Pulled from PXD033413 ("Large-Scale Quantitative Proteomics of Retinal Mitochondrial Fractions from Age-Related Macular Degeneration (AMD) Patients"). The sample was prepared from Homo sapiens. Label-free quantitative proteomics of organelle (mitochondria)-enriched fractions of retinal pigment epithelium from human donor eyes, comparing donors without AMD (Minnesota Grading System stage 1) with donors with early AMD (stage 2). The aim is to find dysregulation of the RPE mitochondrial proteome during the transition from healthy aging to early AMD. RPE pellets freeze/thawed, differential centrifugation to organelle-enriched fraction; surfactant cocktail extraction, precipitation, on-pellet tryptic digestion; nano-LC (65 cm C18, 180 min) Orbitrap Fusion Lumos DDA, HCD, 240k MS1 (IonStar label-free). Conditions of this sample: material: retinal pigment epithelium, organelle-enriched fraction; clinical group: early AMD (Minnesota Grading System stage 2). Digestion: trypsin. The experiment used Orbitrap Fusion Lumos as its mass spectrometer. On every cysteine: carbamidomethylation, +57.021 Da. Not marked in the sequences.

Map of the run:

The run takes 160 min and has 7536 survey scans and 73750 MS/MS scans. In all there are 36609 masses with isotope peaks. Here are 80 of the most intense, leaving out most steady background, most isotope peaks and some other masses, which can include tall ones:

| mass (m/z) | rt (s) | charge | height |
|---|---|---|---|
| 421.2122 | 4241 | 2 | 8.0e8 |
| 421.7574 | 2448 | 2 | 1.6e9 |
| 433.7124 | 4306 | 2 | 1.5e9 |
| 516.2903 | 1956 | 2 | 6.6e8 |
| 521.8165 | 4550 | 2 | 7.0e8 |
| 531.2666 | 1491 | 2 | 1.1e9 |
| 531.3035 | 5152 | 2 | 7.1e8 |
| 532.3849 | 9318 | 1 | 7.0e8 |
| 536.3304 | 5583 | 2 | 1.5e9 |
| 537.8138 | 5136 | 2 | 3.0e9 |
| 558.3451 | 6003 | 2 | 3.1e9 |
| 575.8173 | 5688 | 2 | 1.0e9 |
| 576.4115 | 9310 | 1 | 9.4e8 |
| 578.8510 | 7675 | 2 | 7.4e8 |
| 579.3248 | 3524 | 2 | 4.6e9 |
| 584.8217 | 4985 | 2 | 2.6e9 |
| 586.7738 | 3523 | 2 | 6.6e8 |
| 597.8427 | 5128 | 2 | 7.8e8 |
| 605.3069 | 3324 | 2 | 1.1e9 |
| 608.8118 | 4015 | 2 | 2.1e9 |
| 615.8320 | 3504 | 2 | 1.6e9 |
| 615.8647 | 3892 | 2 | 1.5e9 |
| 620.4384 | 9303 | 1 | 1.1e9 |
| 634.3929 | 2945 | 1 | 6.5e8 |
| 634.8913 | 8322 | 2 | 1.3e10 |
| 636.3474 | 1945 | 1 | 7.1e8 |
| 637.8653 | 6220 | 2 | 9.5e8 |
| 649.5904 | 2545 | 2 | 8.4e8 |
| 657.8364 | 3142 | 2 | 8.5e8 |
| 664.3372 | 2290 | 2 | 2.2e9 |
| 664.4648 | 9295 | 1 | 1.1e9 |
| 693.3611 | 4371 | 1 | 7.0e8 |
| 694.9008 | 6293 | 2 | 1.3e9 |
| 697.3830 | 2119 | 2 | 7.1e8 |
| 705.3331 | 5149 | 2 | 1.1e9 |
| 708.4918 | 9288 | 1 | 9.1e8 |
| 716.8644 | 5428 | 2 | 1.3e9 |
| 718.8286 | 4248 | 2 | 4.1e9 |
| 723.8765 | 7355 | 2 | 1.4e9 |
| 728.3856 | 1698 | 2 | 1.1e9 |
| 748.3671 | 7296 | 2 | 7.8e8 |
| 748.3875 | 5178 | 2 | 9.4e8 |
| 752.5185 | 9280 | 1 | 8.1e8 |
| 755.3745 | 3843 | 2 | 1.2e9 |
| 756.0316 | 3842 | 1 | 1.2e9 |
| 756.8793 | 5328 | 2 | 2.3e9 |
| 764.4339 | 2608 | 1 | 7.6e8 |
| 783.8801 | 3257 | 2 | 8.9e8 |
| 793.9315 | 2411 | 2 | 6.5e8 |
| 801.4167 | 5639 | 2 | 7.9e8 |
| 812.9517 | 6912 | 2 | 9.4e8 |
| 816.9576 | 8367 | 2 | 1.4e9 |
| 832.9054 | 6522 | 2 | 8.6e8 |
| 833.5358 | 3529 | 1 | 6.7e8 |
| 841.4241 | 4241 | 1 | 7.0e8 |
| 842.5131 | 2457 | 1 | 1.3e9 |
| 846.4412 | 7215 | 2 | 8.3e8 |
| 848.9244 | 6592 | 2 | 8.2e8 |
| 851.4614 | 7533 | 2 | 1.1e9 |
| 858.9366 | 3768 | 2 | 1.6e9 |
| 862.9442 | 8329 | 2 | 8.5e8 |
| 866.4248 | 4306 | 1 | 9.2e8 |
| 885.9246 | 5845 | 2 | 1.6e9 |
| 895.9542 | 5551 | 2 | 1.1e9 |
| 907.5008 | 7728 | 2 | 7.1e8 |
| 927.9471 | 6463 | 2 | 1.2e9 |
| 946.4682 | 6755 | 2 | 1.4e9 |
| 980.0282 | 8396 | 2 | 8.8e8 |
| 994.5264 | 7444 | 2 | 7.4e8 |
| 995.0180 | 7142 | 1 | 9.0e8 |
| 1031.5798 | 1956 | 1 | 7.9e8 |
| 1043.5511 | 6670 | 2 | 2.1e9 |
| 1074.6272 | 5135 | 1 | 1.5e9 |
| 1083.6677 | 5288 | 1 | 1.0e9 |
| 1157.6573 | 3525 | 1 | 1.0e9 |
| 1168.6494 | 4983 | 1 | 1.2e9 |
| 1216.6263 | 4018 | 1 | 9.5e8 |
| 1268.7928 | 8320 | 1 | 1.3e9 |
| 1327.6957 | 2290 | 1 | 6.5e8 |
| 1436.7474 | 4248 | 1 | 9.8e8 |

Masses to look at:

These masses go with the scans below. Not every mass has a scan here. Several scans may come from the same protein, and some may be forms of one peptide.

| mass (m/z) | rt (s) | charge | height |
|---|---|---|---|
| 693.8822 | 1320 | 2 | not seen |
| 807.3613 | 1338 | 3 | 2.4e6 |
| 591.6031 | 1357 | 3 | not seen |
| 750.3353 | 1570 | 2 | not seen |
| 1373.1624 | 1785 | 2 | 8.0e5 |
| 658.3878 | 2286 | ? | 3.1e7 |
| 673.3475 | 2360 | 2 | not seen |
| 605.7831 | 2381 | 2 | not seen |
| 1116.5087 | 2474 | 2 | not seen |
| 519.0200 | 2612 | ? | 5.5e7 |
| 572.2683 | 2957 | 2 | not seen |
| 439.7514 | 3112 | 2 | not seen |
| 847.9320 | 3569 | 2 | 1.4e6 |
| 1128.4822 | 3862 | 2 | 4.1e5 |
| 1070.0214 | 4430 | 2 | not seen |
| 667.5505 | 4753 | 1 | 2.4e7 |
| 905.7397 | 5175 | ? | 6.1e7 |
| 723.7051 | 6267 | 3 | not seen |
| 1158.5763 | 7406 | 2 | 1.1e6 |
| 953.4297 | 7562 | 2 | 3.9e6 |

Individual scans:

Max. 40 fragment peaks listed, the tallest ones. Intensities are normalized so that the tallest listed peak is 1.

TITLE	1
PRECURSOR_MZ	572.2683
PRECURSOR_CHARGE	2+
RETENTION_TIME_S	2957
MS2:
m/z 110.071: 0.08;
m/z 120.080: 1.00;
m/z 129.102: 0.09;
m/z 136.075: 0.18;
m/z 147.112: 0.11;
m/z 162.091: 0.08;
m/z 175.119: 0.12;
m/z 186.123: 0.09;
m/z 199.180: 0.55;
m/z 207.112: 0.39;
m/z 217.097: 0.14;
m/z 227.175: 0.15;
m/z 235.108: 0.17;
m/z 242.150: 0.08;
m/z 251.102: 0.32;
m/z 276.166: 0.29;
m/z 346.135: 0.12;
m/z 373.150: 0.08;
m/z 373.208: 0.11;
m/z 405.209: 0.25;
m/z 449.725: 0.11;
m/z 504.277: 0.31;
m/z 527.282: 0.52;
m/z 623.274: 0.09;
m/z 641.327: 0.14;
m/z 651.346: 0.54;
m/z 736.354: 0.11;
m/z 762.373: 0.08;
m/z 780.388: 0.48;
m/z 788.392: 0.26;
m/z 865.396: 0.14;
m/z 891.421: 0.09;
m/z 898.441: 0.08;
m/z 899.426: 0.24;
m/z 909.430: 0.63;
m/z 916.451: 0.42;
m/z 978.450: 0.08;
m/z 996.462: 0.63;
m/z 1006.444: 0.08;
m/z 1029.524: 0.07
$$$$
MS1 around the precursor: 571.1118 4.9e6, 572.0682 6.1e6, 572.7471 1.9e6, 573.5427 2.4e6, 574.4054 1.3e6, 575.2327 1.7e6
Proposed peptide: FSEEFVETR
Reliability: confident, 99%
Source protein: Sorting nexin-30 (SNX30, Q5VWJ9)
Peaks accounted for:
120.080,imm(F)
175.119,y1
207.112,a2
217.097,b2-H2O
235.108,b2
276.166,y2
346.135,b3-H2O
405.209,y3
504.277,y4
651.346,y5
762.373,y6-H2O
780.388,y6
891.421,y7-H2O
909.430,y7
978.450,y8-H2O
996.462,y8
Likely interfering peptide: IIQFNPGPEK (2+, m/z 571.81): y1 147.112, b2 227.175, y3 373.208, y5 527.282, y6 641.327, y7 788.392, y8 916.451

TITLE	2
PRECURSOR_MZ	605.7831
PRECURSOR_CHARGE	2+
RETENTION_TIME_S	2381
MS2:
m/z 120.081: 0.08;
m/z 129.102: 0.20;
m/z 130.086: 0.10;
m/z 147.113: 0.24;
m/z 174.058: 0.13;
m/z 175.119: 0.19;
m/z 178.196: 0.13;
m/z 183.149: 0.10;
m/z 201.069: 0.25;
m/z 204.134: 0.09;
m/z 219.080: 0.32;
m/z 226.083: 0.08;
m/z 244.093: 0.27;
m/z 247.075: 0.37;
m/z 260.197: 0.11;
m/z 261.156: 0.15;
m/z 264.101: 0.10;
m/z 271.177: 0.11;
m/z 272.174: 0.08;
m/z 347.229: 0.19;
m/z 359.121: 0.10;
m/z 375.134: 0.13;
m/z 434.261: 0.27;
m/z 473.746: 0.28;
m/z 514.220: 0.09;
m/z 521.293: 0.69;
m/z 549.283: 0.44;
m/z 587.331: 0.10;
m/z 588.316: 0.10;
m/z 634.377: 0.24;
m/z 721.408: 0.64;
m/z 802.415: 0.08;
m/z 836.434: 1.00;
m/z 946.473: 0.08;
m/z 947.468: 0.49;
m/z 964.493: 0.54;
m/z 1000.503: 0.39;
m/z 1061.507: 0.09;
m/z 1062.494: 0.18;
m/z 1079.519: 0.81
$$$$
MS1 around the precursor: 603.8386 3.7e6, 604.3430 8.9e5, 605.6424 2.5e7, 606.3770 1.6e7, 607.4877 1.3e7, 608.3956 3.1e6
Proposed peptide: MDQDSLSSSLK
Reliability: confident, 99%
Source protein: Squalene synthase (FDFT1, P37268)
Peaks accounted for:
129.102,y1-H2O
130.086,y1-NH3
147.113,y1
219.080,a2
244.093,internal DQ
247.075,b2
260.197,y2
347.229,y3
359.121,internal DQD
375.134,b3
434.261,y4
473.746,y9-H2O 2+
521.293,y5
634.377,y6
721.408,y7
836.434,y8
947.468,y9-NH3
964.493,y9
1061.507,y10-H2O
1062.494,y10-NH3
1079.519,y10

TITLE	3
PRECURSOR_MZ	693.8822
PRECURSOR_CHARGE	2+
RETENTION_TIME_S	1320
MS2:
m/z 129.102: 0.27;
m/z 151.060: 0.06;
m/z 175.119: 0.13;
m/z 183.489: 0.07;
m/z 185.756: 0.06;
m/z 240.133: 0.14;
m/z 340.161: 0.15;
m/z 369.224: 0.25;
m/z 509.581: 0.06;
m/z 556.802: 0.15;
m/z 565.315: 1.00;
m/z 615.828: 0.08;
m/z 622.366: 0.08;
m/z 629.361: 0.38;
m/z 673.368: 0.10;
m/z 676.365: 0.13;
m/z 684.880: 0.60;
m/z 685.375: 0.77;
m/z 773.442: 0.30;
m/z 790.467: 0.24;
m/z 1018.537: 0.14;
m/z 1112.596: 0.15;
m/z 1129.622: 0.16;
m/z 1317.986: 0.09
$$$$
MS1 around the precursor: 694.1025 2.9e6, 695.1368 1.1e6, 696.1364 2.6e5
Proposed peptide: EKPNQPAPRPPR
Reliability: confident, 99%
Source protein: UBX domain-containing protein 6 (UBXN6, Q9BZV1)
Peaks accounted for:
175.119,y1
240.133,b2-H2O
340.161,internal PNQ
369.224,y3
556.802,y10-NH3 2+
565.315,y10 2+
629.361,y11 2+
684.880,precursor-H2O 2+
685.375,precursor-NH3 2+
773.442,y7-NH3
790.467,y7
1018.537,b9
1112.596,y10-NH3
1129.622,y10

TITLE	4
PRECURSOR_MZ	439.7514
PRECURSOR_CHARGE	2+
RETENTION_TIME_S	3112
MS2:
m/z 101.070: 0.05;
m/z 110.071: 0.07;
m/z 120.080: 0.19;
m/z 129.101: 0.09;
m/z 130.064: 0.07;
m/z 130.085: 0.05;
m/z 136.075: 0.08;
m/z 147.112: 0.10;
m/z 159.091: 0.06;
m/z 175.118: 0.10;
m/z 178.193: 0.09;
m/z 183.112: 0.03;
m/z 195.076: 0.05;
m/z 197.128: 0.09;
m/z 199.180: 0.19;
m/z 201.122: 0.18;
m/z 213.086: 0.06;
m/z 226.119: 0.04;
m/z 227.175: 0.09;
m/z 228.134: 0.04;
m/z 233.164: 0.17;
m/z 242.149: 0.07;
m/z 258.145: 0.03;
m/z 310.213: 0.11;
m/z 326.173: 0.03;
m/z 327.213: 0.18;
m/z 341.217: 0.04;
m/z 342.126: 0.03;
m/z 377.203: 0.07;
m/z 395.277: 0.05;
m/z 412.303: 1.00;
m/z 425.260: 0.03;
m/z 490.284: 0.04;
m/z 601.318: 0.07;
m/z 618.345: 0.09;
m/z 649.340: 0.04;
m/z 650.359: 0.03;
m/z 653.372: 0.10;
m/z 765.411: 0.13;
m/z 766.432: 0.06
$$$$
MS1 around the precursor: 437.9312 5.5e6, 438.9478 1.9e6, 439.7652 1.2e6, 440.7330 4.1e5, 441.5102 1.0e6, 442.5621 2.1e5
Proposed peptide: LFQLTEK
Reliability: confident, 99%
Source protein: E3 ubiquitin-protein ligase UBR4 (UBR4, Q5T4S7)
Peaks accounted for:
101.070,imm(Q)
120.080,imm(F)
129.101,y1-H2O
130.085,y1-NH3
147.112,y1
233.164,a2
258.145,y2-H2O
377.203,y3
490.284,y4
601.318,y5-NH3
618.345,y5
765.411,y6

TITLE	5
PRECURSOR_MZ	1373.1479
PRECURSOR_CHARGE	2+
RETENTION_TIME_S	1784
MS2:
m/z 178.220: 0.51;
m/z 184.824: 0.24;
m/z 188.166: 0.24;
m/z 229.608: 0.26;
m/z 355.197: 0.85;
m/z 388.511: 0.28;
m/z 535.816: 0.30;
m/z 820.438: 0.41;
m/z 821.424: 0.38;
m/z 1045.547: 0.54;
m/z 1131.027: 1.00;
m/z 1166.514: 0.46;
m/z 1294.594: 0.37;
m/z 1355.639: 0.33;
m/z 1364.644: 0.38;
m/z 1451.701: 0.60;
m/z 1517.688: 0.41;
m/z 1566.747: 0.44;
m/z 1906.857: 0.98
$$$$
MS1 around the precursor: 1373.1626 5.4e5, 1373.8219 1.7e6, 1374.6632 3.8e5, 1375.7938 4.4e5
Proposed peptide: VNEAAPEKPQDDSGTAGGISSTSASVNR
Reliability: possible, 60%
Source protein: E3 ubiquitin-protein ligase UBR4 (UBR4, Q5T4S7), if the peptide is right
Peaks accounted for:
355.197,internal PEK
821.424,y8
1131.027,y23 2+
1294.594,b12
1364.644,precursor-NH3 2+
1451.701,y16
1566.747,y17
1906.857,y20

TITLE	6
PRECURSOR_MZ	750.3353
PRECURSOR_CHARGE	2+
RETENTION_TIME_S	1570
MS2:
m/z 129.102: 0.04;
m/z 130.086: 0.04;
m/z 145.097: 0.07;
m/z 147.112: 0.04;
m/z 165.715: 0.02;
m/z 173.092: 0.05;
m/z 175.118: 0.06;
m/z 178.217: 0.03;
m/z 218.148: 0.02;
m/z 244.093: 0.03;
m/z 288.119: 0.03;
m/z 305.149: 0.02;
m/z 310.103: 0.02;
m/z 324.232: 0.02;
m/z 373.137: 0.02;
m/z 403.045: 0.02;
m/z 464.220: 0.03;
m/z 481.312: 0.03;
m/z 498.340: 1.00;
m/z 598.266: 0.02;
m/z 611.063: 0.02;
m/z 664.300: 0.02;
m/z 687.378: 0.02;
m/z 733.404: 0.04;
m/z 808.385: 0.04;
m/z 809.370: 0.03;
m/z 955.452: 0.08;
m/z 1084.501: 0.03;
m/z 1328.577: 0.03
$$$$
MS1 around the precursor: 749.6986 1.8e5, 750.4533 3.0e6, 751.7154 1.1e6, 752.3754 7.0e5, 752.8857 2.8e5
Proposed peptide: TADQEFSKEDMAK
Reliability: confident, 99%
Source protein: 4'-phosphopantetheine phosphatase (PANK4, Q9NVE7)
Peaks accounted for:
129.102,y1-H2O
130.086,y1-NH3
145.097,a2
147.112,y1
173.092,b2
218.148,y2
288.119,b3
373.137,internal DQE
464.220,y4
598.266,y10-NH3 2+
664.300,y11 2+
808.385,y7
955.452,y8
1084.501,y9

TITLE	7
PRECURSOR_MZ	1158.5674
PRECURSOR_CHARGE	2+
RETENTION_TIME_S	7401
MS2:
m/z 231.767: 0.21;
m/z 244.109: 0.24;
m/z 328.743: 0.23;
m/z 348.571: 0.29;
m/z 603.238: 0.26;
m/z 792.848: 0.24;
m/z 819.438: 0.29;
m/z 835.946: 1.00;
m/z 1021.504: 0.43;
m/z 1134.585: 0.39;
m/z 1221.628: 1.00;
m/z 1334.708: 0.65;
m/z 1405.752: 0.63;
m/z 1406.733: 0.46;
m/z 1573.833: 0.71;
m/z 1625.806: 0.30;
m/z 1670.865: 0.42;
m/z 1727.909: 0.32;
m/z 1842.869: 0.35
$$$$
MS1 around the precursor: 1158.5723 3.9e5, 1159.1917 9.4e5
Proposed peptide: GWETDGPPAALSIMAQSTSIQR
Reliability: probable, 90%
Source protein: E3 ubiquitin-protein ligase UBR4 (UBR4, Q5T4S7)
Peaks accounted for:
244.109,b2
819.438,y7
835.946,y16 2+
1021.504,y9
1134.585,y10
1221.628,y11
1334.708,y12
1405.752,y13
1573.833,y15
1670.865,y16
1727.909,y17

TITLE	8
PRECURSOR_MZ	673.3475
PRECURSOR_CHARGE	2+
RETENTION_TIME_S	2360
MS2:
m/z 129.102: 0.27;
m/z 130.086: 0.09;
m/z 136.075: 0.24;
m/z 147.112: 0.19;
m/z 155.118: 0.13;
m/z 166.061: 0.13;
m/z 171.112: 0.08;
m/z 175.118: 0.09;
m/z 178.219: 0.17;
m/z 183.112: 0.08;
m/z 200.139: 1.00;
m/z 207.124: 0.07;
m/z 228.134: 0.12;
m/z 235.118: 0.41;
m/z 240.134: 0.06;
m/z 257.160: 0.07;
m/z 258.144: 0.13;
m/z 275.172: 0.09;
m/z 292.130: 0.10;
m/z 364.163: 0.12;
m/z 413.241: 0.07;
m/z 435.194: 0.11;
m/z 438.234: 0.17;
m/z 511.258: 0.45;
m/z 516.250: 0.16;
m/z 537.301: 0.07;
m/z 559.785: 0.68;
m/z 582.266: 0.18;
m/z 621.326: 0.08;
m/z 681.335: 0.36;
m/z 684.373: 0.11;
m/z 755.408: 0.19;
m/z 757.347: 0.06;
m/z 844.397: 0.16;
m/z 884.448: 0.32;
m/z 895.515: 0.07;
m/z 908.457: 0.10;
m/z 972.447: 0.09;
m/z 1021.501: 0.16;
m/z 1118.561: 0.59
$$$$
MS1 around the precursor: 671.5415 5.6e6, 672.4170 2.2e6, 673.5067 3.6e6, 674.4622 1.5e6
Proposed peptide: NIPHEAFVYQK
Reliability: confident, 99%
Source protein: 4'-phosphopantetheine phosphatase (PANK4, Q9NVE7)
Peaks accounted for:
129.102,y1-H2O
130.086,y1-NH3
136.075,imm(Y)
147.112,y1
200.139,a2
207.124,internal PH-CO
228.134,b2
235.118,internal PH
257.160,y2-H2O
258.144,y2-NH3
275.172,y2
292.130,internal YQ
364.163,internal PHE
435.194,internal PHEA
438.234,y3
511.258,y8 2+
537.301,y4
559.785,y9 2+
582.266,internal PHEAF
681.335,internal PHEAFV
684.373,y5
755.408,y6
884.448,y7
908.457,b8
1021.501,y8
1118.561,y9

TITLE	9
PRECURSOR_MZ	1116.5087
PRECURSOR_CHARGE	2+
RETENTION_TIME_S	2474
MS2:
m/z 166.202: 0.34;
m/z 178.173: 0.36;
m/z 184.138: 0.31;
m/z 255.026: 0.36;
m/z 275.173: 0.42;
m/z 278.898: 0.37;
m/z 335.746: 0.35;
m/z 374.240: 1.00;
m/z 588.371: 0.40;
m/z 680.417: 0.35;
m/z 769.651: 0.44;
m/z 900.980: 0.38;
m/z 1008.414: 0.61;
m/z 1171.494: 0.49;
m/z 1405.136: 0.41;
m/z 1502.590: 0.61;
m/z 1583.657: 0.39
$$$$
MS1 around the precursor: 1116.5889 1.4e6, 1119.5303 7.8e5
Proposed peptide: TGSTSSKEDDYESDAATIVQK
Reliability: probable, 90%
Source protein: E3 ubiquitin-protein ligase UBR4 (UBR4, Q5T4S7)
Peaks accounted for:
275.173,y2
374.240,y3
588.371,y5
1008.414,b10
1171.494,b11
1502.590,b14

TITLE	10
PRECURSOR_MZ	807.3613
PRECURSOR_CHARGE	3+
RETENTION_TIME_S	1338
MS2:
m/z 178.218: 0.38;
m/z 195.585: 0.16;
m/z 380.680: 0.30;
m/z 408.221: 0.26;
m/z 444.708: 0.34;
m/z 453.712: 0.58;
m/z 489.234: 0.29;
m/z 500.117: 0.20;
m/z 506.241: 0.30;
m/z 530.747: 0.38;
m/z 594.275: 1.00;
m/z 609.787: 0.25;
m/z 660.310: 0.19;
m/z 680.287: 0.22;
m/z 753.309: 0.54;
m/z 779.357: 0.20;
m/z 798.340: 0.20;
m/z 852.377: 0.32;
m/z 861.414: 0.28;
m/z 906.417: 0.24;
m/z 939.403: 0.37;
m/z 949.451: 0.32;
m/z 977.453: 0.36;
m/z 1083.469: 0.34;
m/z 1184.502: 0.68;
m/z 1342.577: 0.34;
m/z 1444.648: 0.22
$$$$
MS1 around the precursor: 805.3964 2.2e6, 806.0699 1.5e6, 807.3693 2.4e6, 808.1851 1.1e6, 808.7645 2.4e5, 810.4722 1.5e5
Proposed peptide: RGHQDPSQATGTTGSSVSCTEEK
Reliability: probable, 90%
Source protein: Protein FAM210B, mitochondrial (FAM210B, Q96KR6)
Peaks accounted for:
380.680,b7-H2O 2+
444.708,b8-H2O 2+
453.712,b8 2+
489.234,b9 2+
506.241,y4
530.747,b10-H2O 2+
594.275,b5
609.787,b12-H2O 2+
660.310,b13-H2O 2+
753.309,y6
852.377,y7
906.417,b8
939.403,y8
977.453,b9
1083.469,y10
1184.502,y11
1342.577,y13

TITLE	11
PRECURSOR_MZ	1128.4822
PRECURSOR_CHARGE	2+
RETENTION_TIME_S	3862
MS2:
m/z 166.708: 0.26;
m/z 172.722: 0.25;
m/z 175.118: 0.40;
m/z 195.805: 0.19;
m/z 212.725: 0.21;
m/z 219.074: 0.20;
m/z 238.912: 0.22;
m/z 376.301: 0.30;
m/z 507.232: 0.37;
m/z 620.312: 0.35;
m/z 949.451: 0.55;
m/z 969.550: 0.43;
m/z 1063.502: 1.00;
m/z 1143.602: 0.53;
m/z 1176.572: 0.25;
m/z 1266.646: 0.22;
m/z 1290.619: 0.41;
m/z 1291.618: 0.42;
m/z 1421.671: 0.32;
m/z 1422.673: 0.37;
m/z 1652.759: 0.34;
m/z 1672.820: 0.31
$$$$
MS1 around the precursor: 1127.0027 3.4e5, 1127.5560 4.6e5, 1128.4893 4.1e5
Proposed peptide: EGICGSCAMNINGGNTLACTR
Reliability: probable, 90%
Source protein: Succinate dehydrogenase [ubiquinone] iron-sulfur subunit, mitochondrial (SDHB, P21912)
Peaks accounted for:
175.118,y1
507.232,y4
620.312,y5
949.451,y9
1063.502,y10
1176.572,y11
1290.619,y12
1291.618,y12 iso1
1421.671,y13
1422.673,y13 iso1
1652.759,y15

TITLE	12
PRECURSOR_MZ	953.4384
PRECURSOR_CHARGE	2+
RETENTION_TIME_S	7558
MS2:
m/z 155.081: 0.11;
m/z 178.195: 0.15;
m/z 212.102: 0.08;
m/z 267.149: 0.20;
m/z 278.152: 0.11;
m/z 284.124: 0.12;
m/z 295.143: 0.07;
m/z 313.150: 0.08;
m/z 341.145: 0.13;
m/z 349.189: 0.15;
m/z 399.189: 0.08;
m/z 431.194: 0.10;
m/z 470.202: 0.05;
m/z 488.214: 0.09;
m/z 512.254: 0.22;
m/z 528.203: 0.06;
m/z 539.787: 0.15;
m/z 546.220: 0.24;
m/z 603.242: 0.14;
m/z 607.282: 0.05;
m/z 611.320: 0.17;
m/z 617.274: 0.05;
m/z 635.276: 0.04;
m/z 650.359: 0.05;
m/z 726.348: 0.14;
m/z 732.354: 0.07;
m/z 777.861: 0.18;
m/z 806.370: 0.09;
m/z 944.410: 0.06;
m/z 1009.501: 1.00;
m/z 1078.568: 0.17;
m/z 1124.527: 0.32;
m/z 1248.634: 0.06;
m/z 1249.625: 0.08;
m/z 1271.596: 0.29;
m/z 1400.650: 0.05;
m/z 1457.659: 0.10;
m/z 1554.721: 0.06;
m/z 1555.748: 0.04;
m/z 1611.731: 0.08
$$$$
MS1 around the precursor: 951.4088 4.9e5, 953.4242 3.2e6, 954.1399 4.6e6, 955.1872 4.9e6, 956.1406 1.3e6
Proposed peptide: FFGPGEFDPSVDVYAMK
Reliability: confident, 99%
Source protein: Phosphatidylinositol 5-phosphate 4-kinase type-2 beta (PIP4K2B, P78356)
Peaks accounted for:
155.081,internal GP
212.102,internal GPG
267.149,a2
278.152,y2
284.124,internal PGE
295.143,b2
341.145,internal GPGE
349.189,y3
399.189,internal DPSV
431.194,internal PGEF
512.254,y4
546.220,internal PGEFD
607.282,a6
611.320,y5
617.274,b6-H2O
635.276,b6
726.348,y6
777.861,y14 2+
806.370,y15 2+
1009.501,y9
1124.527,y10
1271.596,y11
1400.650,y12
1457.659,y13
1554.721,y14
1611.731,y15

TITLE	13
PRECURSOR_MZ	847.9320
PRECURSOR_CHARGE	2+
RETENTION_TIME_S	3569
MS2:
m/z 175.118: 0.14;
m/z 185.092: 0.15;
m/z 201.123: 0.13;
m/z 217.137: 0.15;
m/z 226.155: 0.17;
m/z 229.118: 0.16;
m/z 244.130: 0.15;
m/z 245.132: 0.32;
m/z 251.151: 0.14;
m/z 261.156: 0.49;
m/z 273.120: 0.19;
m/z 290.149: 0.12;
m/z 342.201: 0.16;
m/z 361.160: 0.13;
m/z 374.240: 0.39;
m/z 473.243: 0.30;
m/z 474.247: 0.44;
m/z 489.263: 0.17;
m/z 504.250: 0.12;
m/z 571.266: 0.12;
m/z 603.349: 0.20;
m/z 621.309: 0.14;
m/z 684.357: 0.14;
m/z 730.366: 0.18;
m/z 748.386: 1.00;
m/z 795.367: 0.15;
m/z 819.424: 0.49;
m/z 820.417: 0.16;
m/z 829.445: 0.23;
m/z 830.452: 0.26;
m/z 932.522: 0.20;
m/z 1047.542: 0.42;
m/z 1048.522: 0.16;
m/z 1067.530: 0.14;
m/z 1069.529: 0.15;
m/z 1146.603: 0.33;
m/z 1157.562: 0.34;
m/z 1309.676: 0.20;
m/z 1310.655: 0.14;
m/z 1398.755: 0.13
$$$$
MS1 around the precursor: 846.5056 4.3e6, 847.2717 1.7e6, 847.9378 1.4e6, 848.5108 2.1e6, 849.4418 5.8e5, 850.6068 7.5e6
Proposed peptide: ISNAYVDLAPTSGTSAK
Reliability: probable, 90%
Source protein: Peroxisomal multifunctional enzyme type 2 (HSD17B4, P51659)
Peaks accounted for:
201.123,b2
273.120,internal SNA
730.366,y8-H2O
748.386,y8
819.424,y9
932.522,y10
1047.542,y11
1146.603,y12
1309.676,y13

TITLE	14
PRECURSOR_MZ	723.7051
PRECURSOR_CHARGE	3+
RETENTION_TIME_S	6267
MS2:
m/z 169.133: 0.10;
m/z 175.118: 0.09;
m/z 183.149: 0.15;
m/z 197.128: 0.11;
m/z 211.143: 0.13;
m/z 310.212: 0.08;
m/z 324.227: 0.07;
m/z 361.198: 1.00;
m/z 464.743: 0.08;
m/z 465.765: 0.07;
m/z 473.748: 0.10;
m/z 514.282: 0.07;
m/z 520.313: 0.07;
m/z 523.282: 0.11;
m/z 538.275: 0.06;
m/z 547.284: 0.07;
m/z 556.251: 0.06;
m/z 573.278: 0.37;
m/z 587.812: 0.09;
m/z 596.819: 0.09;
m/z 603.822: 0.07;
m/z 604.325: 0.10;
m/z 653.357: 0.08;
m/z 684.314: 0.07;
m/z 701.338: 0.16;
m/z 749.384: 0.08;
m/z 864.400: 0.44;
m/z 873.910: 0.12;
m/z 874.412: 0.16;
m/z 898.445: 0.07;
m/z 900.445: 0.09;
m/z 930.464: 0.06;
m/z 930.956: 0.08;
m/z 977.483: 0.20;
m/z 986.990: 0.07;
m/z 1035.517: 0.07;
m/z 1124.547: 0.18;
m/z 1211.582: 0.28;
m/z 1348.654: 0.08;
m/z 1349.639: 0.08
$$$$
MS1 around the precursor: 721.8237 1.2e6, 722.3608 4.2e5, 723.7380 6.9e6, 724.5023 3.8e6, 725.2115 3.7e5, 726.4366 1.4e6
Proposed peptide: VPLLHNFHSFLYQPDWR
Reliability: confident, 99%
Source protein: Squalene synthase (FDFT1, P37268)
Peaks accounted for:
169.133,a2
175.118,y1
183.149,internal PL-CO
197.128,b2
211.143,internal PL
310.212,b3
324.227,internal PLL
361.198,y2
514.282,b9-H2O 2+
523.282,b9 2+
556.251,y4-NH3
573.278,y4
587.812,b10-H2O 2+
596.819,b10 2+
653.357,b11 2+
684.314,y5-NH3
701.338,y5
864.400,y6
873.910,y13 2+
874.412,y13 2+ iso1
977.483,y7
986.990,y15 2+
1035.517,y16 2+
1124.547,y8
1211.582,y9
1348.654,y10

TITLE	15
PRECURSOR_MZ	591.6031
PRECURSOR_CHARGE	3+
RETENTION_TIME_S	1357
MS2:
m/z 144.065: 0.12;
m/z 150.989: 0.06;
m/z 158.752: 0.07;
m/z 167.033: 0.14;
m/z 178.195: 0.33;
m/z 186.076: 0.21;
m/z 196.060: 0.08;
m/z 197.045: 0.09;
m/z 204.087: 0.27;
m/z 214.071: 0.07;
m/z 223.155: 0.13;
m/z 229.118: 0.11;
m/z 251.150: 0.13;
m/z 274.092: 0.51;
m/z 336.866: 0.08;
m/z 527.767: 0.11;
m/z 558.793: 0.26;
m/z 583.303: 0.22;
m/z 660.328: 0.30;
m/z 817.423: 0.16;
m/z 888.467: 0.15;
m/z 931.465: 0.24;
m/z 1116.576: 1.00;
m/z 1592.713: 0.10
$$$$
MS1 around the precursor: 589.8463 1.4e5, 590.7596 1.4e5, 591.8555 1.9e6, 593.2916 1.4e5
Proposed peptide: no confident match

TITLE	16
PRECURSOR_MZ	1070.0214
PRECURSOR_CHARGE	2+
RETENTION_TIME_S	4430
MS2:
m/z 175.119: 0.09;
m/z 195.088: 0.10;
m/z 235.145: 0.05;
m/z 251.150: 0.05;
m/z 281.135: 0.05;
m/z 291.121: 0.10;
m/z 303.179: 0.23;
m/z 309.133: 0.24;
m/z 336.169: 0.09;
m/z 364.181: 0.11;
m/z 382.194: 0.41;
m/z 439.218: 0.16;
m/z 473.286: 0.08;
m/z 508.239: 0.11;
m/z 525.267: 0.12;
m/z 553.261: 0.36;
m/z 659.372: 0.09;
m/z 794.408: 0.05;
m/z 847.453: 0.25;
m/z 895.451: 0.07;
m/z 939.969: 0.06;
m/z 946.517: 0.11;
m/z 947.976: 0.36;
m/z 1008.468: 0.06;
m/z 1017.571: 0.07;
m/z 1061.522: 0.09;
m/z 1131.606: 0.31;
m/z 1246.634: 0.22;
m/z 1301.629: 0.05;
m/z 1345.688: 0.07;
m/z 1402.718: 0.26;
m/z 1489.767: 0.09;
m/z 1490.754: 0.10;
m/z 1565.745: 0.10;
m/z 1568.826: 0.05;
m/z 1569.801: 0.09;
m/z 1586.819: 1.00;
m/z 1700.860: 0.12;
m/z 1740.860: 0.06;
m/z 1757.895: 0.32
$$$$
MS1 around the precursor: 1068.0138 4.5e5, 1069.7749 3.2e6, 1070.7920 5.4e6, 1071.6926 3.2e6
Proposed peptide: MIHGNPSGVDNAVSTWGGALR
Reliability: confident, 99%
Source protein: Mevalonate kinase (MVK, Q03426)
Peaks accounted for:
175.119,y1
309.133,internal HGN
364.181,b3-H2O
382.194,b3
439.218,b4
473.286,y5
525.267,a5
553.261,b5
659.372,y6
847.453,y8
946.517,y9
947.976,y19 2+
1008.468,b10
1017.571,y10
1061.522,precursor-NH3 2+
1131.606,y11
1246.634,y12
1345.688,y13
1402.718,y14
1489.767,y15
1568.826,y16-H2O
1569.801,y16-NH3
1586.819,y16
1700.860,y17
1740.860,y18-NH3
1757.895,y18

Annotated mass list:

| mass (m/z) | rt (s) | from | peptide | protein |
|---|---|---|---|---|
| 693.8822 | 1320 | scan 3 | EKPNQPAPRPPR | UBXN6 |
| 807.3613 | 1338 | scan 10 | RGHQDPSQATGTTGSSVSCTEEK | FAM210B |
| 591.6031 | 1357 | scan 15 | no label | - |
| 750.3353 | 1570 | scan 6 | TADQEFSKEDMAK | PANK4 |
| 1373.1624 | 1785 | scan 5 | VNEAAPEKPQDDSGTAGGISSTSASVNR (uncertain) | UBR4, if the peptide is right |
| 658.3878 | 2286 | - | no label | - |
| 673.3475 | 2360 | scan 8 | NIPHEAFVYQK | PANK4 |
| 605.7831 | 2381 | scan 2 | MDQDSLSSSLK | FDFT1 |
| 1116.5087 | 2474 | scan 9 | TGSTSSKEDDYESDAATIVQK | UBR4 |
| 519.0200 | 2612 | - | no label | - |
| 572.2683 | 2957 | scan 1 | FSEEFVETR | SNX30 |
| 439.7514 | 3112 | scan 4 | LFQLTEK | UBR4 |
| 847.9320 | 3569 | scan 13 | ISNAYVDLAPTSGTSAK | HSD17B4 |
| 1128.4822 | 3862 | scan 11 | EGICGSCAMNINGGNTLACTR | SDHB |
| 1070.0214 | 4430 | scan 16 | MIHGNPSGVDNAVSTWGGALR | MVK |
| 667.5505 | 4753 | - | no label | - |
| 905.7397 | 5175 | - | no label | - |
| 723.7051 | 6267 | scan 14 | VPLLHNFHSFLYQPDWR | FDFT1 |
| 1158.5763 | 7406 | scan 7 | GWETDGPPAALSIMAQSTSIQR | UBR4 |
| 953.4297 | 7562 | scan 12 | FFGPGEFDPSVDVYAMK | PIP4K2B |

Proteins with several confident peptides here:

- Scans 2 and 14: 2 peptides of Squalene synthase (FDFT1, P37268). These scans cover residues 31-41 and 94-110 of its 417 residues.
- Scans 4, 7 and 9: 3 peptides of E3 ubiquitin-protein ligase UBR4 (UBR4, Q5T4S7). These scans cover residues 360-380, 499-520 and 1434-1440 of its 5183 residues. Scan 5 may belong here too.
- Scans 6 and 8: 2 peptides of 4'-phosphopantetheine phosphatase (PANK4, Q9NVE7). These scans cover residues 161-171 and 281-293 of its 773 residues.